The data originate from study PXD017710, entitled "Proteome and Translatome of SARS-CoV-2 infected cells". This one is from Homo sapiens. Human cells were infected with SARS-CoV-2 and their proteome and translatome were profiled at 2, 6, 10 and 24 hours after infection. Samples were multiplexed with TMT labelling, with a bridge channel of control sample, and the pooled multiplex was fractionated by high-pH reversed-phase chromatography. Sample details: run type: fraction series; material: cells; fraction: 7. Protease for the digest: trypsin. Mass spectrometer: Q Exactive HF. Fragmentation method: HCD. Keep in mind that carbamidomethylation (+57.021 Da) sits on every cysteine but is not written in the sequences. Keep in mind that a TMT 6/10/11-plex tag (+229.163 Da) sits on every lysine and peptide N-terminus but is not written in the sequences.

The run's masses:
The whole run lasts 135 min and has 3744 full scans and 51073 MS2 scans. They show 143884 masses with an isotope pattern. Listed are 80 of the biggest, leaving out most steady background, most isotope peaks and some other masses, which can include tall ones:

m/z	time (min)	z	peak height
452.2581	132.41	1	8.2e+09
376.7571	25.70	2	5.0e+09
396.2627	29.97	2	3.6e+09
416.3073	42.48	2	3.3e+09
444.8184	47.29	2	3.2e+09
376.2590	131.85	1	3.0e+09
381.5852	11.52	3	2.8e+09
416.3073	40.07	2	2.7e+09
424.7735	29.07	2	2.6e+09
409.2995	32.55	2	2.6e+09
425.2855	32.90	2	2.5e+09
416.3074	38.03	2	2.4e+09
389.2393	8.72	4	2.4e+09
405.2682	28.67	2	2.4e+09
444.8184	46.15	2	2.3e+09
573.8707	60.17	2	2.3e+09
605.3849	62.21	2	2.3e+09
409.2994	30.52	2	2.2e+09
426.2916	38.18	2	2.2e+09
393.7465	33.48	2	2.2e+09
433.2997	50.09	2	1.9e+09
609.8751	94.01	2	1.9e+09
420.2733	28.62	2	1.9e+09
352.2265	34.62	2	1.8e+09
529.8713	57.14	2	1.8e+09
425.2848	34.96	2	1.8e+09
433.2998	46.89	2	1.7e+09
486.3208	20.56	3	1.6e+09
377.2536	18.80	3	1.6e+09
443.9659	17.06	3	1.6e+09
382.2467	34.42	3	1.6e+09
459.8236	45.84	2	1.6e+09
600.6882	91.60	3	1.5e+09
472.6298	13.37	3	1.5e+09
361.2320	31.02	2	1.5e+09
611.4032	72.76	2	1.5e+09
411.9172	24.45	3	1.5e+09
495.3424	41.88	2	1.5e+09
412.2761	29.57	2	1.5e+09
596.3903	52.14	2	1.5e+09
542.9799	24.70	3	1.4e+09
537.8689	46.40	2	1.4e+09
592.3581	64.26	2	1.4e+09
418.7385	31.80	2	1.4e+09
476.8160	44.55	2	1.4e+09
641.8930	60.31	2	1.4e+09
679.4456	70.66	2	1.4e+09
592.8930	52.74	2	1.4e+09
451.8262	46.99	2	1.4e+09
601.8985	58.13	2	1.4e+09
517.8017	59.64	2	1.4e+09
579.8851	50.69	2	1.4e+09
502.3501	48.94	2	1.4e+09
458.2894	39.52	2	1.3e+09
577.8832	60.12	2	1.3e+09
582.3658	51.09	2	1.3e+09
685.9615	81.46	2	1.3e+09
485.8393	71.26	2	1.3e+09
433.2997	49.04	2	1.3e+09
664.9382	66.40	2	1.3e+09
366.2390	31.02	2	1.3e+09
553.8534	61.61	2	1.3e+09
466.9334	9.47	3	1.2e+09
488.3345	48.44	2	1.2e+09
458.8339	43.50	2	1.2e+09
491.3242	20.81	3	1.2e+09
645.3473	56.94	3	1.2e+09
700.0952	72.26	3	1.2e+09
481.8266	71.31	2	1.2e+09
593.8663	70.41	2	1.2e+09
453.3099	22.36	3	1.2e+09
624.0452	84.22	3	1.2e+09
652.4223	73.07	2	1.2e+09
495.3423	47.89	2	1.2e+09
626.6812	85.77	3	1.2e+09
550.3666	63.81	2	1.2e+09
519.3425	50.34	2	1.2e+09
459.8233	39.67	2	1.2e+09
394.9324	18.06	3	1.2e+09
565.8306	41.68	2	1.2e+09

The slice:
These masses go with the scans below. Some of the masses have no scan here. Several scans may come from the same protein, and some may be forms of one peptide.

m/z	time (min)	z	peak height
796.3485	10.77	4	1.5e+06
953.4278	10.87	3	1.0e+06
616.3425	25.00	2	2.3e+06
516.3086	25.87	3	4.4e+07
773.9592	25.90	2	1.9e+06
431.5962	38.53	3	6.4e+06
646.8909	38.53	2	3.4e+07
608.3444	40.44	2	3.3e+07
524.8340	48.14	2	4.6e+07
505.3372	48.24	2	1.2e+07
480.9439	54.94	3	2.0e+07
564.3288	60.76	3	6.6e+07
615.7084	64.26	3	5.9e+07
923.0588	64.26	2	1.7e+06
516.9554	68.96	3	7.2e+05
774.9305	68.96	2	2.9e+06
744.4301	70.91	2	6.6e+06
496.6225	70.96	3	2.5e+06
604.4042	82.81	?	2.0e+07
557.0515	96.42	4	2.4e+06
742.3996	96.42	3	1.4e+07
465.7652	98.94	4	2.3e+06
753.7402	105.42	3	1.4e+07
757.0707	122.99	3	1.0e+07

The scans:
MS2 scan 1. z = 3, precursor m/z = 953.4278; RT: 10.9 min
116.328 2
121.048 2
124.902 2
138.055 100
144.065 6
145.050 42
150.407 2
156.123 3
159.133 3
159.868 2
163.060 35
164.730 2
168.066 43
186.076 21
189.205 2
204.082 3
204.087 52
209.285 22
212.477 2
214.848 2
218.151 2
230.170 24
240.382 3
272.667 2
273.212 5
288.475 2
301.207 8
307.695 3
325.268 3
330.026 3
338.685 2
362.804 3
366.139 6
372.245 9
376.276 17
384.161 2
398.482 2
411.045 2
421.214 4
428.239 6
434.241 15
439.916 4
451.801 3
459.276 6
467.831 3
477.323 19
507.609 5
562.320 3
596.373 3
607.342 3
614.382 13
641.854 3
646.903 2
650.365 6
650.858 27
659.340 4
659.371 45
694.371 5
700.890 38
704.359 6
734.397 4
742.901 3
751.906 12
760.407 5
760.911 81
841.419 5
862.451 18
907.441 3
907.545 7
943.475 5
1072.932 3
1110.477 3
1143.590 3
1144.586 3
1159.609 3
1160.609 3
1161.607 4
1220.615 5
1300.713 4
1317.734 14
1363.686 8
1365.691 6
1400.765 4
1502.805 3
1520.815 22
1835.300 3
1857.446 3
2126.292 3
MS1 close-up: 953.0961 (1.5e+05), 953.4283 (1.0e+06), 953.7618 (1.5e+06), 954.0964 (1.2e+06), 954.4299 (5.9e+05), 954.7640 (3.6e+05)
What it could be: {"AASMN[Glycan:HexNAc2Hex7]HTK": "90%"}
Peak annotations: HexNAc fragment oxonium 138.06, Y1++ 760.91, HexNAc oxonium 204.09, Y0++ 659.37, HexNAc-2H2O oxonium 168.07, cleaved tag 230.17, Y1+ 1520.82, HexNAc-H2O oxonium 186.08, y2+ 477.32, Y2++ 862.45, y1+ 376.28, Y0+ 1317.73, y3+ 614.38, b2+ 372.25, b1+ 301.21, b5+ 704.36, HexNAc fragment oxonium 144.07, HexHexNAc oxonium 366.14, b3+ 459.28, b6+ 841.42, Y3++ 943.48, a1+ 273.21, Y1+++ 507.61, Y0+++ 439.92, b6++ 421.21, y3-H2O+ 596.37, y3++ 307.70

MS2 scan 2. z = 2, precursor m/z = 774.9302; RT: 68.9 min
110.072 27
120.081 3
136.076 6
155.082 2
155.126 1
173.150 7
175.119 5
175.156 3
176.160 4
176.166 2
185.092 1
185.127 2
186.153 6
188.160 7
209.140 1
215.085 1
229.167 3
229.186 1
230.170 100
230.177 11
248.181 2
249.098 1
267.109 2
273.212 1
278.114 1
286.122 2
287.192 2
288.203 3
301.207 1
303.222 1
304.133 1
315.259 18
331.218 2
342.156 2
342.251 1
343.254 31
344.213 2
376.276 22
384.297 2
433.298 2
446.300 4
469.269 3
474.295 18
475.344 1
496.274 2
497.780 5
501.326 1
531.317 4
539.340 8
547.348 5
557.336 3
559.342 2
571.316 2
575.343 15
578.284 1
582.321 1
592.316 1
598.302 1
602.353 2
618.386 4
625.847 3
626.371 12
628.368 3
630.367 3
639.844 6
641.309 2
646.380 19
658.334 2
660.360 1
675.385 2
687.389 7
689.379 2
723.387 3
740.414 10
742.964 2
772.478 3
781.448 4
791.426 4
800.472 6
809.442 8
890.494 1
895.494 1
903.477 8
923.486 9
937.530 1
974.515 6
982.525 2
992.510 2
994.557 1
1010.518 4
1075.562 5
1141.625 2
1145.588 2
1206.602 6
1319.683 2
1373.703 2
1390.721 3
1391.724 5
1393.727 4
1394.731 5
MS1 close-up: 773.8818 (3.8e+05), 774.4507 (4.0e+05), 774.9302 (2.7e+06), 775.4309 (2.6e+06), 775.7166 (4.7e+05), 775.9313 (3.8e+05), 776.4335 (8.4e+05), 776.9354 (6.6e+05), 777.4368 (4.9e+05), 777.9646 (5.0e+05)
What it could be: {"LMTAYNSYK": "99%"}
Peak annotations: cleaved tag 230.17, b1+ 343.25, y1+ 376.28, b4+ 646.38, a1+ 315.26, b2+ 474.30, b3+ 575.34, y3+ 626.37, y4+ 740.41, b6+ 923.49, y5+ 903.48, y2+ 539.34, b5+ 809.44, y8+ 1206.60, imm Y 136.08, y6+ 974.52, y7+ 1075.56, a3+ 547.35, b7+ 1010.52, a2+ 446.30, a5+ 781.45, b5-H2O+ 791.43, a4+ 618.39, b3-H2O+ 557.34, b4-H2O+ 628.37, y4-NH3+ 723.39, b7-H2O+ 992.51, a7+ 982.53, MTA-H2O internal 286.12, a6+ 895.49, YN internal 278.11, MTA internal 304.13

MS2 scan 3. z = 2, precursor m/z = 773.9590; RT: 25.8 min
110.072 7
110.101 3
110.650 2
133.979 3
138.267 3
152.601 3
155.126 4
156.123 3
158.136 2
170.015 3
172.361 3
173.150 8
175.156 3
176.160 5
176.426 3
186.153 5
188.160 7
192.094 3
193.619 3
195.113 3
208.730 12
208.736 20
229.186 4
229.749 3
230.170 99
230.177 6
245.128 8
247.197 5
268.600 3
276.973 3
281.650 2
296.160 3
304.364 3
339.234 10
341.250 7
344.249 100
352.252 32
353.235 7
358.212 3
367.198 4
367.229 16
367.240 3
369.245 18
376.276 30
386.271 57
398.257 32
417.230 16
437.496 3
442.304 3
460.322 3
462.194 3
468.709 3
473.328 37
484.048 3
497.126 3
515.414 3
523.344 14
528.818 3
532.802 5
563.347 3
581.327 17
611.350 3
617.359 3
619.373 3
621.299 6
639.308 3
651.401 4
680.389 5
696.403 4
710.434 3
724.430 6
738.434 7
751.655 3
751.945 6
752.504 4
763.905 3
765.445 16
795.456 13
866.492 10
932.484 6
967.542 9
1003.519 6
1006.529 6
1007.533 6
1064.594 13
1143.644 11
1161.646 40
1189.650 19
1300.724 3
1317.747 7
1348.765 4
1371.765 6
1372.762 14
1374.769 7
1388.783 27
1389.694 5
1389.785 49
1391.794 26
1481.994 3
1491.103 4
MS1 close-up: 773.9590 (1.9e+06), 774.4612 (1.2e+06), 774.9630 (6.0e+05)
What it could be: {"RPPTAGSQFK": "99%"}
Peak annotations: cleaved tag 230.17, b1+ 386.27, y9+ 1161.65, y1+ 376.28, y9++ 581.33, precursor-NH3++ 765.45, y2+ 523.34, y8+ 1064.59, y5+ 795.46, y9-H2O+ 1143.64, y6+ 866.49, y7+ 967.54, y4+ 738.43, y8++ 532.80, PPTA internal 367.20, y3+ 651.40, PPT internal 296.16, b3-NH3+ 563.35

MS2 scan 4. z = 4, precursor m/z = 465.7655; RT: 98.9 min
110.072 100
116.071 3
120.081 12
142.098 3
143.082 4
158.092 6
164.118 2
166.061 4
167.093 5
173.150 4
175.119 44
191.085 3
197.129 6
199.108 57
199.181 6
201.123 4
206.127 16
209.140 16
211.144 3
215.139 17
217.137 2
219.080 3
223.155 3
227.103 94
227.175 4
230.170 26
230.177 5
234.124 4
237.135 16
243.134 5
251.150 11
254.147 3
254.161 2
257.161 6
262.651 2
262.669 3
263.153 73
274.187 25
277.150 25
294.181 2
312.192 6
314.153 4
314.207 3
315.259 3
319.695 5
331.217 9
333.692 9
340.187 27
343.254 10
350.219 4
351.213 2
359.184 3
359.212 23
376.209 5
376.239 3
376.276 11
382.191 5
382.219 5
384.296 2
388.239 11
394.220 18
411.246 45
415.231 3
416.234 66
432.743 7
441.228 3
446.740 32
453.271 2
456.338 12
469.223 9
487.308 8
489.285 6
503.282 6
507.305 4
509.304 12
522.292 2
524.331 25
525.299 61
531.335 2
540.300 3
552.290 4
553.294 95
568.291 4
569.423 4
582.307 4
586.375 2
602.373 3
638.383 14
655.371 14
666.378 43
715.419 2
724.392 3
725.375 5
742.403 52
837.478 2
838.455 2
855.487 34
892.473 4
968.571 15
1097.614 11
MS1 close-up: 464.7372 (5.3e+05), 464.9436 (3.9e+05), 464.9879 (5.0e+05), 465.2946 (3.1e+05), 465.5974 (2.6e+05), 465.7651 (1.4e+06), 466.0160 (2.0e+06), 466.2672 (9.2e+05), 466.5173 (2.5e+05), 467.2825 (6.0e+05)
What it could be: {"EGHLPEILSMIHVR": "99%"}
Peak annotations: imm H 110.07, b3+ 553.29, PE internal 227.10, b2+ 416.23, a3+ 525.30, PE-CO internal 199.11, y6+ 742.40, y3+ 411.25, y1+ 175.12, b4+ 666.38, y7+ 855.49, b6++ 446.74, LPE internal 340.19, cleaved tag 230.17, y4+ 524.33, b3++ 277.15, y2+ 274.19, b1+ 359.21, y3-NH3+ 394.22, EI-CO internal 215.14, HV-CO internal 209.14, HV internal 237.14, y3++ 206.13, y8+ 968.57, y5+ 655.37, a4+ 638.38, HL internal 251.15, a2+ 388.24, y9+ 1097.61, a1+ 331.22, SMIH internal 469.22, b4++ 333.69, IL-CO internal 199.18, y1-NH3+ 158.09, b7++ 503.28, y2-NH3+ 257.16, y6-NH3+ 725.38, EI internal 243.13, b5++ 382.22, MIH internal 382.19, b6+ 892.47, IHV internal 350.22, y4-NH3+ 507.31, LS internal 201.12, IL internal 227.18, HL-CO internal 223.16, ILS internal 314.21, LP internal 211.14, SM-CO internal 191.09, y9-H2O++ 540.30, y6-H2O+ 724.39, SM internal 219.08, y4++ 262.67, y7-H2O+ 837.48, LPEI internal 453.27, y7-NH3+ 838.46

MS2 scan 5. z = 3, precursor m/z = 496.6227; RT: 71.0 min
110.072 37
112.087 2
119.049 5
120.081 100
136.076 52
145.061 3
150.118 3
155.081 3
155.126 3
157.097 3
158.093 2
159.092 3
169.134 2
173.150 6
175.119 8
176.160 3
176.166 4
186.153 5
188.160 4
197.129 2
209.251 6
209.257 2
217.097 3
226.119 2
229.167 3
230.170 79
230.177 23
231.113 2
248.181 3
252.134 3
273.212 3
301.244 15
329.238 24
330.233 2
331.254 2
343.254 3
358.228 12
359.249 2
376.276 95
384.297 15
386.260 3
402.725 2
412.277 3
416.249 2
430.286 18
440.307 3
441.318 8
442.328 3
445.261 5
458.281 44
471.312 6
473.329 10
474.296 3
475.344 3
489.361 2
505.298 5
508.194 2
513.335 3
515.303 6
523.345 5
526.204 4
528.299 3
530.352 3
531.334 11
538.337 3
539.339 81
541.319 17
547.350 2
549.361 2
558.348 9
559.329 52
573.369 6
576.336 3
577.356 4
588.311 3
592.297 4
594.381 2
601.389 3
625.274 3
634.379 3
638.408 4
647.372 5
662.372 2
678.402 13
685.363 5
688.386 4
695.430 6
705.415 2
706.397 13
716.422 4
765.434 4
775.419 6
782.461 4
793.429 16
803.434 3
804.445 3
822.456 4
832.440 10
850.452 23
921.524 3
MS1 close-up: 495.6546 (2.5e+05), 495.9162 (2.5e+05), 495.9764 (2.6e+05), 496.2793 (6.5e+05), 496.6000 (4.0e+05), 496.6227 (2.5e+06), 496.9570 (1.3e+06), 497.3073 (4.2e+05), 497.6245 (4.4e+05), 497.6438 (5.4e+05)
What it could be: {"VETFSGVYK": "99%"}
Peak annotations: imm F 120.08, y1+ 376.28, y2+ 539.34, cleaved tag 230.17, b3+ 559.33, imm Y 136.08, b2+ 458.28, b1+ 329.24, b6+ 850.45, a2+ 430.29, b3-H2O+ 541.32, b5+ 793.43, a1+ 301.24, b4+ 706.40, y4-NH3+ 678.40, a3+ 531.33, b6-H2O+ 832.44, b5-H2O+ 775.42, y4+ 695.43, y5+ 782.46, y5-NH3+ 765.43, b4-H2O+ 688.39, y3+ 638.41, a6+ 822.46, GV internal 157.10, SG internal 145.06, y1-NH3+ 359.25

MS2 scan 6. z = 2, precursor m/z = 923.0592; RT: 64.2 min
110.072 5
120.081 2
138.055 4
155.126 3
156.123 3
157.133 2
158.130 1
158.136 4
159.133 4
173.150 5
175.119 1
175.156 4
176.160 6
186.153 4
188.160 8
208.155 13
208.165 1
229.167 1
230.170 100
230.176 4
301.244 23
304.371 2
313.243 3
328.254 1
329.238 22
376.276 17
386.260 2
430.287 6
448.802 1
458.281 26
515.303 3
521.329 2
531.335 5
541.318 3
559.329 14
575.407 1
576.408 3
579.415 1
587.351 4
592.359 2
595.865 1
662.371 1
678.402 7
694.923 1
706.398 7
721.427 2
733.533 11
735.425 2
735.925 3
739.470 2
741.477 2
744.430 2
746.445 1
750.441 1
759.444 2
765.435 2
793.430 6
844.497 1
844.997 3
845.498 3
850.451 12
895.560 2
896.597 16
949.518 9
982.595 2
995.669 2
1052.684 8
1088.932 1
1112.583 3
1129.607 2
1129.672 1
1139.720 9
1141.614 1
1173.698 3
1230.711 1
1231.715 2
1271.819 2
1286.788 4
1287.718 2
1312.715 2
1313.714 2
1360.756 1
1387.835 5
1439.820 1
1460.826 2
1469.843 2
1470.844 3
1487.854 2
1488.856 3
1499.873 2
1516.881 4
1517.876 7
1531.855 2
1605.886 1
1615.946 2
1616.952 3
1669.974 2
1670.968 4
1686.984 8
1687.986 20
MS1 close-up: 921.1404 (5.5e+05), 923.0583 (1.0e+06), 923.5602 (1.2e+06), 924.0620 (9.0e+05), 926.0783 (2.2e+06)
Against scan 5, the neutral mass is about 357.26 Da heavier. Shared peaks include scan 5's b1+, b2+, b3+, b4+, b5+, b6+ and y1+. Moved by the same mass: that scan's y2+ to 896.60 (y3+ here), y3+ to 995.67 (y4+ here), y4+ to 1052.68 (y5+ here), y5+ to 1139.72 (y6+ here).
What it could be: {"VETFSGVYKK": "99%"}
Peak annotations: cleaved tag 230.17, b2+ 458.28, a1+ 301.24, b1+ 329.24, y1+ 376.28, y3+ 896.60, b3+ 559.33, b6+ 850.45, y2+ 733.53, b7+ 949.52, y6+ 1139.72, y5+ 1052.68, y9+ iso1 1517.88, a4+ 678.40, b4+ 706.40, b5+ 793.43, a2+ 430.29, a3+ 531.34, y8+ 1387.84, y9+ 1516.88, y7+ 1286.79, b9++ iso1 735.93, b3-H2O+ 541.32, b8+ 1112.58, b9+ iso1 1470.84, b9++ 735.43, a5+ 765.44, y4+ 995.67, imm F 120.08, b9+ 1469.84, YK internal 521.33

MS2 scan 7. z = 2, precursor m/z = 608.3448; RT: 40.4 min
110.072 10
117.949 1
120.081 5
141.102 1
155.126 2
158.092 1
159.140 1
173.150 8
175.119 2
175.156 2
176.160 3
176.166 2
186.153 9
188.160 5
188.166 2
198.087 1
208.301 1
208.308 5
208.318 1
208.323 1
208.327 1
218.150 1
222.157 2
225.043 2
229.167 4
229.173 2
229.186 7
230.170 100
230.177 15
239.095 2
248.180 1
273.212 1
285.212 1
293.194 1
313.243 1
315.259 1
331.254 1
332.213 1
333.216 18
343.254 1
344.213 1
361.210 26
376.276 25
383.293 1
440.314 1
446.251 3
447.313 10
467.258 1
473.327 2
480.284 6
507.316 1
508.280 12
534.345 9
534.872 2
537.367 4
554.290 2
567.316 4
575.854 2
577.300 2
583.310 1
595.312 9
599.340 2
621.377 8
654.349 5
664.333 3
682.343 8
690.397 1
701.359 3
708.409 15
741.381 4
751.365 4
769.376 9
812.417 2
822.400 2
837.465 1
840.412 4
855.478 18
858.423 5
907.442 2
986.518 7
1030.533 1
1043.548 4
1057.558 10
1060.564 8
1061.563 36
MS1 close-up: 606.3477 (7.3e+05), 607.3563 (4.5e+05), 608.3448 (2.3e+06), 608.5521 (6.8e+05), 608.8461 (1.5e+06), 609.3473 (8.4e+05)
What it could be: {"MFSSSAK": "99%"}
Peak annotations: cleaved tag 230.17, b1+ 361.21, y1+ 376.28, y6+ 855.48, a1+ 333.22, y5+ 708.41, b2+ 508.28, y2+ 447.31, b5+ 769.38, b3+ 595.31, y3+ 534.35, y4+ 621.38, b4+ 682.34, a2+ 480.28, imm F 120.08, a4+ 654.35, a5+ 741.38, b5-H2O+ 751.37, b6+ 840.41, a3+ 567.32, b4-H2O+ 664.33, a6+ 812.42, b6-H2O+ 822.40, precursor-H2O++ 599.34, b3-H2O+ 577.30, y6-H2O+ 837.47, y5-H2O+ 690.40

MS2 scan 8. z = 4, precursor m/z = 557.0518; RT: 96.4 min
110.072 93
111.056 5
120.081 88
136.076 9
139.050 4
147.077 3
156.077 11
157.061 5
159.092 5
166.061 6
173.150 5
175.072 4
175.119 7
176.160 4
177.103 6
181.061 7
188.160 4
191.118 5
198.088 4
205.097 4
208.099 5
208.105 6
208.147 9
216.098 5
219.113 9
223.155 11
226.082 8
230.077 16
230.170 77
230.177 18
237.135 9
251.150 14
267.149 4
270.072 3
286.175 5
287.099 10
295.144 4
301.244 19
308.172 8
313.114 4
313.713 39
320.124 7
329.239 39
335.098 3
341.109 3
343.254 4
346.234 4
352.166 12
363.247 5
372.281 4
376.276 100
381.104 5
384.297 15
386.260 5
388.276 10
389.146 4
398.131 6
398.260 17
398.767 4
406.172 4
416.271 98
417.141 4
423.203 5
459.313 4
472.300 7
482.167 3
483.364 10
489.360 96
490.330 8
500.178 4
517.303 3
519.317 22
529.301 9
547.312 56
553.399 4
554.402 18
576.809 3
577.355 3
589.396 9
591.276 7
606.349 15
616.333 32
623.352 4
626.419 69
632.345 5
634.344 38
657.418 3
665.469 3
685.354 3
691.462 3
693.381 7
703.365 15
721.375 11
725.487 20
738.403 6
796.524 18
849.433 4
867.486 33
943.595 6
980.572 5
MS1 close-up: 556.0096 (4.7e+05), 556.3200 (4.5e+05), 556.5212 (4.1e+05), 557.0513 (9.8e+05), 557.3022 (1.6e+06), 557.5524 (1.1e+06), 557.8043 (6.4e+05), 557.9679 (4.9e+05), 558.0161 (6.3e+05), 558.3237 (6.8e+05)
What it could be: {"VSMSSQNDGFFAVHLK": "99%"}
Peak annotations: y1+ 376.28, b2+ 416.27, y2+ 489.36, imm H 110.07, imm F 120.08, cleaved tag 230.17, y3+ 626.42, b3+ 547.31, b1+ 329.24, y3++ 313.71, b4+ 634.34, b4-H2O+ 616.33, a3+ 519.32, y4+ 725.49, a1+ 301.24, y5+ 796.52, b2-H2O+ 398.26, ND internal 230.08, a4+ 606.35, b5-H2O+ 703.37, HL internal 251.15, GFF internal 352.17, b5+ 721.38, HL-CO internal 223.16, NDG internal 287.10, a2+ 388.28, VH internal 237.14, b3-H2O+ 529.30, FA internal 219.11, AVH internal 308.17, DGF internal 320.12, y6++ 472.30, a5+ 693.38, y6+ 943.60, GF-CO internal 177.10, SS-H2O internal 157.06, SQ internal 216.10, GFFA internal 423.20, FA-CO internal 191.12, y4++ 363.25, GF internal 205.10, FF-CO internal 267.15, SS internal 175.07, FF internal 295.14, b6+ 849.43, SQ-H2O internal 198.09, y5++ 398.77, SS-CO internal 147.08

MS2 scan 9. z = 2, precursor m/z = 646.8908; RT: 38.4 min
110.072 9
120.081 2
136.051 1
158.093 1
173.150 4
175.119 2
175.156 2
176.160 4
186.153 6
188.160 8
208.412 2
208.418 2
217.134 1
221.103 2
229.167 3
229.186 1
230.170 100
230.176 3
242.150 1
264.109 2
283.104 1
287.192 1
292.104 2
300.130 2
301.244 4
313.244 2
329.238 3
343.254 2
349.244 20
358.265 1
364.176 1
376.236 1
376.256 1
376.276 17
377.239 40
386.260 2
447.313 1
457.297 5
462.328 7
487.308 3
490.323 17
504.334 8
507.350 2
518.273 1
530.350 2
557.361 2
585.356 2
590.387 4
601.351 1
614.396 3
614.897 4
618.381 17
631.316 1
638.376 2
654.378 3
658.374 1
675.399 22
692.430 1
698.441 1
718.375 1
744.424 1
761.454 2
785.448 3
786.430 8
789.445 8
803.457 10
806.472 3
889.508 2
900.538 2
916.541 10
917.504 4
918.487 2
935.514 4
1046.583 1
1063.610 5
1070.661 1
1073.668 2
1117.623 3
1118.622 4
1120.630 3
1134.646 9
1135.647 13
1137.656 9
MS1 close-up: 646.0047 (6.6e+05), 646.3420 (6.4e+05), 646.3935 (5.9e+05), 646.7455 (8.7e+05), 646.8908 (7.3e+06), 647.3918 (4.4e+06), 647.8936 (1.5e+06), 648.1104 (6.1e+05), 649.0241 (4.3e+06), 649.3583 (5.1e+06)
What it could be: {"FIQGNQK": "99%"}
Peak annotations: cleaved tag 230.17, b1+ 377.24, b4+ 675.40, a1+ 349.24, b3+ 618.38, y1+ 376.28, b2+ 490.32, y5+ 803.46, y6+ 916.54, y2+ 504.33, b5+ 789.45, y5-NH3+ 786.43, a2+ 462.33, b6+ 917.50, a3+ 590.39, y2-NH3+ 487.31, a5+ 761.45, imm F 120.08, precursor-NH3++ 638.38, a6+ 889.51, QGN internal 300.13, y1-H2O+ 358.27, IQ internal 242.15, b4-NH3+ 658.37, b3-NH3+ 601.35

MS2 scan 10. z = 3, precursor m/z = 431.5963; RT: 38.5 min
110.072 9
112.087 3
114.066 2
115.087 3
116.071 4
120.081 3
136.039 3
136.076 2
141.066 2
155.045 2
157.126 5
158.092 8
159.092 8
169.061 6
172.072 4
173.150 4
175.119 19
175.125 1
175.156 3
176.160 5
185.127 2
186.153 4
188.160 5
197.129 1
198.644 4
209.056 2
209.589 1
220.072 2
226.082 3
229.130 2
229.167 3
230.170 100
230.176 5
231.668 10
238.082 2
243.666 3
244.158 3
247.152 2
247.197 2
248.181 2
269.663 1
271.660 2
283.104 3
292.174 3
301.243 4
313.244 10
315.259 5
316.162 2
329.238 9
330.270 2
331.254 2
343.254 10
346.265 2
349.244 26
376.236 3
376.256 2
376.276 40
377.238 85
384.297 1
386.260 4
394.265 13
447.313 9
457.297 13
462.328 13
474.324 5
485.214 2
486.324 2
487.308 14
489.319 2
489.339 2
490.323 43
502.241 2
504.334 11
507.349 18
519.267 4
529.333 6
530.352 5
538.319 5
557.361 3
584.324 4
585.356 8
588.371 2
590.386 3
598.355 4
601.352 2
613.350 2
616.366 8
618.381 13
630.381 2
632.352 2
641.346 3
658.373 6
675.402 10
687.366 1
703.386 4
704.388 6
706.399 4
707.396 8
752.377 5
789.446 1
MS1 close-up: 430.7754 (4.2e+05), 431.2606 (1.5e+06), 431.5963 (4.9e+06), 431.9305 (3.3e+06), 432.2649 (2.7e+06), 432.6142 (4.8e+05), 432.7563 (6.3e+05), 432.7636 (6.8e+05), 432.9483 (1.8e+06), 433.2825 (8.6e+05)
The same neutral mass as scan 9, in a different charge state and at about the same time. Shared peaks include that scan's b1+, b2+, b3+, b4+, b5+, y1+ and y2+.
What it could be: {"FIQGNQK": "99%"}
Peak annotations: cleaved tag 230.17, b1+ 377.24, b2+ 490.32, y1+ 376.28, a1+ 349.24, y2-NH3+ 487.31, b3+ 618.38, a2+ 462.33, y2+ 504.33, b4+ 675.40, b4-NH3+ 658.37, y2-NH3++ 244.16, a3+ 590.39, imm F 120.08, y2-H2O+ 486.32, b3-NH3+ 601.35, b5+ 789.45

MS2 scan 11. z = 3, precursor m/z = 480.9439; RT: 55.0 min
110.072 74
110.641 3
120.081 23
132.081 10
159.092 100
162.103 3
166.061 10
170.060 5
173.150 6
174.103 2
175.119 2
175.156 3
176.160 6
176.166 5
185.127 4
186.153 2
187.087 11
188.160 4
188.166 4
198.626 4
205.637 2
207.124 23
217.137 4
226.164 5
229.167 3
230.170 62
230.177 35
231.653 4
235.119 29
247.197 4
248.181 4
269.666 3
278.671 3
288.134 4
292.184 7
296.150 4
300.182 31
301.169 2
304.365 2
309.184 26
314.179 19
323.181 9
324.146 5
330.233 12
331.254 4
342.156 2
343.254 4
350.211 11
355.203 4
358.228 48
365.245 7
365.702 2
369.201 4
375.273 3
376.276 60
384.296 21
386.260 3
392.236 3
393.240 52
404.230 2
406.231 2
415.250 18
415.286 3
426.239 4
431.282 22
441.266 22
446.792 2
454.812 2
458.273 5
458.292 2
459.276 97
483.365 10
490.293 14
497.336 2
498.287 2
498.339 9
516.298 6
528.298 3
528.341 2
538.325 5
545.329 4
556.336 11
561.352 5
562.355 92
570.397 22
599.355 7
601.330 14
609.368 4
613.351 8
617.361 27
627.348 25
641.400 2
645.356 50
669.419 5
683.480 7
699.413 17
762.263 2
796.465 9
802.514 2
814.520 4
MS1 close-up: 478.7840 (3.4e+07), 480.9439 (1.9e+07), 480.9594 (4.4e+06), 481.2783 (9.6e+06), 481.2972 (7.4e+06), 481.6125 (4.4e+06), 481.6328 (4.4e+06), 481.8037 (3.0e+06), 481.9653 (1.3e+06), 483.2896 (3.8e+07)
What it could be: {"QTWPHWK": "99%"}
Peak annotations: imm W 159.09, b2+ 459.28, y2+ 562.36, imm H 110.07, cleaved tag 230.17, y1+ 376.28, b3+ 645.36, b1+ 358.23, PH internal 235.12, a3+ 617.36, b3-H2O+ 627.35, PH-CO internal 207.12, b2-H2O+ 441.27, a2+ 431.28, y3+ 699.41, a1+ 330.23, y3++ 350.21, y4+ 796.47, HW internal 324.15, y2-NH3+ 545.33, HW-CO internal 296.15, TW internal 288.13

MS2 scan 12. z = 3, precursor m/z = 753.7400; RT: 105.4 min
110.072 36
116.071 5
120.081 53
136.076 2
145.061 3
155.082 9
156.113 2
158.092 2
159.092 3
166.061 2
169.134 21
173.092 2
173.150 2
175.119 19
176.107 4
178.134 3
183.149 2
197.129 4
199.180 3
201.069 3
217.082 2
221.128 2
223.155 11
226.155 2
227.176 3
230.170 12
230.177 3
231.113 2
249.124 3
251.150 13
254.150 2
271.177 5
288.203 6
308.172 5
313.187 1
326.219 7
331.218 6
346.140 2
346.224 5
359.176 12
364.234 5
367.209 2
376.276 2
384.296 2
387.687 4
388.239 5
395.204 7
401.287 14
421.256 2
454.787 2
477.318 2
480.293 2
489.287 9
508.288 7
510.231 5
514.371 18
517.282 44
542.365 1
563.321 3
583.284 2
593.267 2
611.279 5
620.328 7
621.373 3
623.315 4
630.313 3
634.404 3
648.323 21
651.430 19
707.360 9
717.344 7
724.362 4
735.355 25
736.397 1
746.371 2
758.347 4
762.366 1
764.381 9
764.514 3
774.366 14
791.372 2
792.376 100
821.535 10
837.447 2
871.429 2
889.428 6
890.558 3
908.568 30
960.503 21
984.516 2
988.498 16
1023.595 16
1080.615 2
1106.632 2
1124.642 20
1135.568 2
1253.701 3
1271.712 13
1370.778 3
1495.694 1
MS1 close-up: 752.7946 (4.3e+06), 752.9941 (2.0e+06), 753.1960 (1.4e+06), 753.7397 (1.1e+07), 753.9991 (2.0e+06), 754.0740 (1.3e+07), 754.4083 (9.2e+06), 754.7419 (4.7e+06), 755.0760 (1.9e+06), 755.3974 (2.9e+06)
What it could be: {"TGEMSGPVFTDSGIHIILR": "99%"}
Peak annotations: b6+ 792.38, imm F 120.08, b3+ 517.28, imm H 110.07, y8+ 908.57, b5+ 735.36, b4+ 648.32, a8+ 960.50, PV-CO internal 169.13, y10+ 1124.64, y5+ 651.43, y1+ 175.12, y4+ 514.37, b8+ 988.50, y9+ 1023.60, y3+ 401.29, b6-H2O+ 774.37, IH internal 251.15, y11+ 1271.71, cleaved tag 230.17, IH-CO internal 223.16, y7+ 821.54, a5+ 707.36, a6+ 764.38, GP internal 155.08, a3+ 489.29, y5++ 326.22, b5-H2O+ 717.34, a4+ 620.33, SGIH internal 395.20, b7+ 889.43, y2+ 288.20, b1+ 331.22, GIH internal 308.17, IHI internal 364.23, b2+ 388.24, y2-NH3+ 271.18, PV internal 197.13, y6+ 764.51, II-CO internal 199.18, II internal 227.18, y8-H2O+ 890.56, FT internal 249.12, y5-NH3+ 634.40, SG internal 145.06, y12+ 1370.78, b4-H2O+ 630.31, y11-H2O+ 1253.70, GIHI internal 421.26, y1-NH3+ 158.09, FT-CO internal 221.13, y10-H2O+ 1106.63, b9+ 1135.57, y8++ 454.79, GPV internal 254.15, FT-H2O internal 231.11, IHII internal 477.32, TD internal 217.08, b13+ 1495.69

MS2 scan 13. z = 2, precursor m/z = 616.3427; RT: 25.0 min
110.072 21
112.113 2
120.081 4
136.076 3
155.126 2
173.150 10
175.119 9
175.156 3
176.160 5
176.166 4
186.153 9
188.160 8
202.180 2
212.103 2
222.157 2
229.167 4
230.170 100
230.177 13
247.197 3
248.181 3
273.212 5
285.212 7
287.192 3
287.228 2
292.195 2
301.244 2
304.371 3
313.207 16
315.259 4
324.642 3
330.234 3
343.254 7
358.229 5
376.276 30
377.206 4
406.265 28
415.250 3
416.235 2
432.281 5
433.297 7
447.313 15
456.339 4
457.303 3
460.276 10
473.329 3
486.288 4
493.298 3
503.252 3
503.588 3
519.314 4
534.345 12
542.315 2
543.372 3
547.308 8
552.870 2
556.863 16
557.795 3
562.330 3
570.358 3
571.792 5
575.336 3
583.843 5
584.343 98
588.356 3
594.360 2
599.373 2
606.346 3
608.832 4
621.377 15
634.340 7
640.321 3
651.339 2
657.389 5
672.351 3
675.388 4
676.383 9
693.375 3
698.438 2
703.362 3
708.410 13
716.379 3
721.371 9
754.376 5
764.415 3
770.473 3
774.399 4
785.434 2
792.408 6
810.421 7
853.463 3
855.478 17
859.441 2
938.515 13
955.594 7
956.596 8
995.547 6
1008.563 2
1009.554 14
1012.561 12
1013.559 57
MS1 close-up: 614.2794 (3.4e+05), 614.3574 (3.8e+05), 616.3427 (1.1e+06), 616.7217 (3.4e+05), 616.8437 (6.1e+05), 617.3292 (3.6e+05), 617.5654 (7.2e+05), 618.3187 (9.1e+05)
Compared with scan 7, this peptide measures about 16.00 Da heavier. Recurring here: scan 7's y1+, y2+, y3+, y4+, y5+ and y6+. Shifted by that mass: that scan's b1+ to 377.21.
What it could be: {"M[Oxidation]FSSSAK": "90%"}
Peak annotations: cleaved tag 230.17, precursor-CH4SO++ 584.34, y1+ 376.28, y6+ 855.48, y2+ 447.31, y4+ 621.38, y5+ 708.41, y3+ 534.35, b2-CH4SO+ 460.28, b5-CH4SO+ 721.37, b3-CH4SO+ 547.31, b4-CH4SO+ 634.34, b6-CH4SO+ 792.41, imm F 120.08, b1+ 377.21

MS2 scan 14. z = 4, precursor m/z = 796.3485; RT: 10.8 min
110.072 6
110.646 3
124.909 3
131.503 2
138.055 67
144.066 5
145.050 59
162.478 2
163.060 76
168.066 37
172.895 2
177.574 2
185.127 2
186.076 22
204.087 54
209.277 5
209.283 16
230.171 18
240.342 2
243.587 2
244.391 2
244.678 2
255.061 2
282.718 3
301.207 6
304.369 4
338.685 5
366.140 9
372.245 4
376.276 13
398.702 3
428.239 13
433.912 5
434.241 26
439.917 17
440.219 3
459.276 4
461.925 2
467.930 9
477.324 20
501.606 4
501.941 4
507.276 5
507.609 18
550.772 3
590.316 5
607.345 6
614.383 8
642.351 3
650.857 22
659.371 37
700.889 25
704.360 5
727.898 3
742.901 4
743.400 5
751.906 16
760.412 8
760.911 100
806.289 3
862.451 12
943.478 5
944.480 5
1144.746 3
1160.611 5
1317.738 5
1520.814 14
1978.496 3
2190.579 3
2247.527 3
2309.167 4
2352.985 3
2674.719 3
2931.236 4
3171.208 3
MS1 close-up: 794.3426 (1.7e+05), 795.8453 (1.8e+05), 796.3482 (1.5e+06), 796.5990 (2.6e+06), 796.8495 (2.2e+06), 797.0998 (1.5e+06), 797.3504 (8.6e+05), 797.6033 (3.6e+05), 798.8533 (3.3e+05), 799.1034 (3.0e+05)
What it could be: {"AASMN[Glycan:HexNAc2Hex9]HTK": "90%"}
Peak annotations: Y1++ 760.91, HexNAc fragment oxonium 138.06, HexNAc oxonium 204.09, HexNAc-2H2O oxonium 168.07, Y0++ 659.37, HexNAc-H2O oxonium 186.08, y2+ 477.32, cleaved tag 230.17, Y1+++ 507.61, Y0+++ 439.92, Y1+ 1520.81, y1+ 376.28, Y2++ 862.45, HexHexNAc oxonium 366.14, y3+ 614.38, b1+ 301.21, imm H 110.07, b4+ 590.32, Y0+ 1317.74, HexNAc fragment oxonium 144.07, b5+ 704.36, Y3++ 943.48, b3+ 459.28, b2+ 372.25

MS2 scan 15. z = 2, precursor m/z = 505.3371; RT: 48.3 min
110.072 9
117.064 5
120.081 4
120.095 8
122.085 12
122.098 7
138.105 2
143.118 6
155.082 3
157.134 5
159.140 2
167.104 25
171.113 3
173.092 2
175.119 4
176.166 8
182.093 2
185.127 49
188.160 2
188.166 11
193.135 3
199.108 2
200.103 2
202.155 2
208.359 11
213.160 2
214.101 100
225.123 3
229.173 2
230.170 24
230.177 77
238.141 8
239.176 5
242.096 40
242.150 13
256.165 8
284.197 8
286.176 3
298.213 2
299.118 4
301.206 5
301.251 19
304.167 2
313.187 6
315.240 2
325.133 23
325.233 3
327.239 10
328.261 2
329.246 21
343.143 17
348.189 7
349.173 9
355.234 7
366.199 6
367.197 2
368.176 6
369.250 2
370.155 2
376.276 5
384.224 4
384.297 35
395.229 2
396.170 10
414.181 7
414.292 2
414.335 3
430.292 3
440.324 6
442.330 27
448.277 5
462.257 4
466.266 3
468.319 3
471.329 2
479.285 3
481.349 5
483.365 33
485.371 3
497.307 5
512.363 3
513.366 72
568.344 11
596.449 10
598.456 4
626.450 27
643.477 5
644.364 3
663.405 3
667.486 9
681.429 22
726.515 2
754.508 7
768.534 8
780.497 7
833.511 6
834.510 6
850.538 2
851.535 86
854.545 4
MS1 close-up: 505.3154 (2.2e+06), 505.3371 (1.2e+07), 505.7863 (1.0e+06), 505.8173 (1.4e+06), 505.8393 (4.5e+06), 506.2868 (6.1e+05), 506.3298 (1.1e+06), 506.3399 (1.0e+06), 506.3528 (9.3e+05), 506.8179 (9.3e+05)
What it could be: unassigned

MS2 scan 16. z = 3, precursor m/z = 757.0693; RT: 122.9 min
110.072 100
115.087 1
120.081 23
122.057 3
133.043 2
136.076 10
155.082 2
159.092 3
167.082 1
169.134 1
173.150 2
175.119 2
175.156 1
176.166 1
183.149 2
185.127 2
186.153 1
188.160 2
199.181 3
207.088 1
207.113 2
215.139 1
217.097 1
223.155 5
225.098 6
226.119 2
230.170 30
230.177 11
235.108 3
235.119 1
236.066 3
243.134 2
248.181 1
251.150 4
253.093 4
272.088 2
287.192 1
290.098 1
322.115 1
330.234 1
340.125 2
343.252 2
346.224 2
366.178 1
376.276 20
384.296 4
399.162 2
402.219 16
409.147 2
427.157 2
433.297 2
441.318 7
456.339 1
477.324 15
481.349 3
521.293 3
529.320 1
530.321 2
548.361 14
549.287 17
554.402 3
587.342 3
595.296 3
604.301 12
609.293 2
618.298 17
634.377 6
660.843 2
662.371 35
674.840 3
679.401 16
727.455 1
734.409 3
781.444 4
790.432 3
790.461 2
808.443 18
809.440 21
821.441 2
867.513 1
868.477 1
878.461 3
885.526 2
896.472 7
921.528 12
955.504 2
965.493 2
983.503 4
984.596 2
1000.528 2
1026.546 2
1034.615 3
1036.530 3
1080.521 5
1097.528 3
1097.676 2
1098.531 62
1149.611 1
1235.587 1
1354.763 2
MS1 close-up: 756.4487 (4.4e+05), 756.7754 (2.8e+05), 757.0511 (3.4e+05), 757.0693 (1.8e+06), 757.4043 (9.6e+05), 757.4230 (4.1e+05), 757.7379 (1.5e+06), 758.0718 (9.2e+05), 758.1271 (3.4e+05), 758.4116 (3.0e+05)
What it could be: {"GDFLFSSDHLIEMATK": "99%"}
Peak annotations: imm H 110.07, b8+ 1098.53, b4+ 662.37, cleaved tag 230.17, imm F 120.08, b5+ 809.44, y1+ 376.28, y5+ 808.44, b3+ 549.29, b9++ 618.30, b2+ 402.22, y4+ 679.40, y2+ 477.32, y3+ 548.36, y6+ 921.53, b6+ 896.47, DH-CO internal 225.10, a4+ 634.38, b8-H2O+ 1080.52, HL-CO internal 223.16, a5+ 781.44, b7+ 983.50, HL internal 251.15, DH internal 253.09, y5-H2O+ 790.43, y7+ 1034.62, a3+ 521.29, b10++ 674.84, b6-H2O+ 878.46, FS internal 235.11, b7-H2O+ 965.49, IE internal 243.13, FS-CO internal 207.11, SSD-H2O internal 272.09, SSDH internal 427.16, a7+ 955.50, SDH internal 340.13, b9-H2O++ 609.29, b9+ 1235.59, b1+ 287.19, FS-H2O internal 217.10, a6+ 868.48, SSD internal 290.10, SDH-H2O internal 322.12, IE-CO internal 215.14, DHL internal 366.18

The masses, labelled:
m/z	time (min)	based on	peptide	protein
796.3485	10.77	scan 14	AASMN[Glycan:HexNAc2Hex9]HTK	SEL1L
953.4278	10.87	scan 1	AASMN[Glycan:HexNAc2Hex7]HTK	SEL1L
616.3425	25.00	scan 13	M[Oxidation]FSSSAK	RPS7
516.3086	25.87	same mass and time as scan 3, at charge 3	RPPTAGSQFK	MYO1B
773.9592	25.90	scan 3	RPPTAGSQFK	MYO1B
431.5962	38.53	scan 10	FIQGNQK	MYO1B
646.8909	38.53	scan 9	FIQGNQK	MYO1B
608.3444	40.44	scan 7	MFSSSAK	RPS7
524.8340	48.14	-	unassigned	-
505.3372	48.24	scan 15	unassigned	-
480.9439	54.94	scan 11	QTWPHWK	MYO1B
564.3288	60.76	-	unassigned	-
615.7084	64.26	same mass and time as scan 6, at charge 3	VETFSGVYKK	RPS7
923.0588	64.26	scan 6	VETFSGVYKK	RPS7
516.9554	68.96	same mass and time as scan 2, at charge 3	LMTAYNSYK	SEL1L
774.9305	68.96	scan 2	LMTAYNSYK	SEL1L
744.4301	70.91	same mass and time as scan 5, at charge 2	VETFSGVYK	RPS7
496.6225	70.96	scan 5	VETFSGVYK	RPS7
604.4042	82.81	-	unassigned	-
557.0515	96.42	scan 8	VSMSSQNDGFFAVHLK	MYO1B
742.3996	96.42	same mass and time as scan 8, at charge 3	VSMSSQNDGFFAVHLK	MYO1B
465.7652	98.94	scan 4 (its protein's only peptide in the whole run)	EGHLPEILSMIHVR	SLC7A11 (rests on one peptide)
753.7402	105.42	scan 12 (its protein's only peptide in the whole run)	TGEMSGPVFTDSGIHIILR	PIN1 (rests on one peptide)
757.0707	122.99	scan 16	GDFLFSSDHLIEMATK	MYO1B

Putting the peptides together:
- Scans 1, 2 and 14: 2 peptides of Protein sel-1 homolog 1 (SEL1L, Q9UBV2). These scans cover residues 213-220 and 559-567 of its 794 residues.
- Scans 3, 8, 9, 10, 11 and 16: 5 peptides of Unconventional myosin-Ib (MYO1B, O43795). These scans cover residues 566-575, 651-657, 1037-1052, 1061-1076 and 1110-1116 of its 1136 residues.
- Scans 5, 6, 7 and 13: 3 peptides of Small ribosomal subunit protein eS7 (RPS7, P62081). These scans cover residues 1-7 and 170-179 of its 194 residues.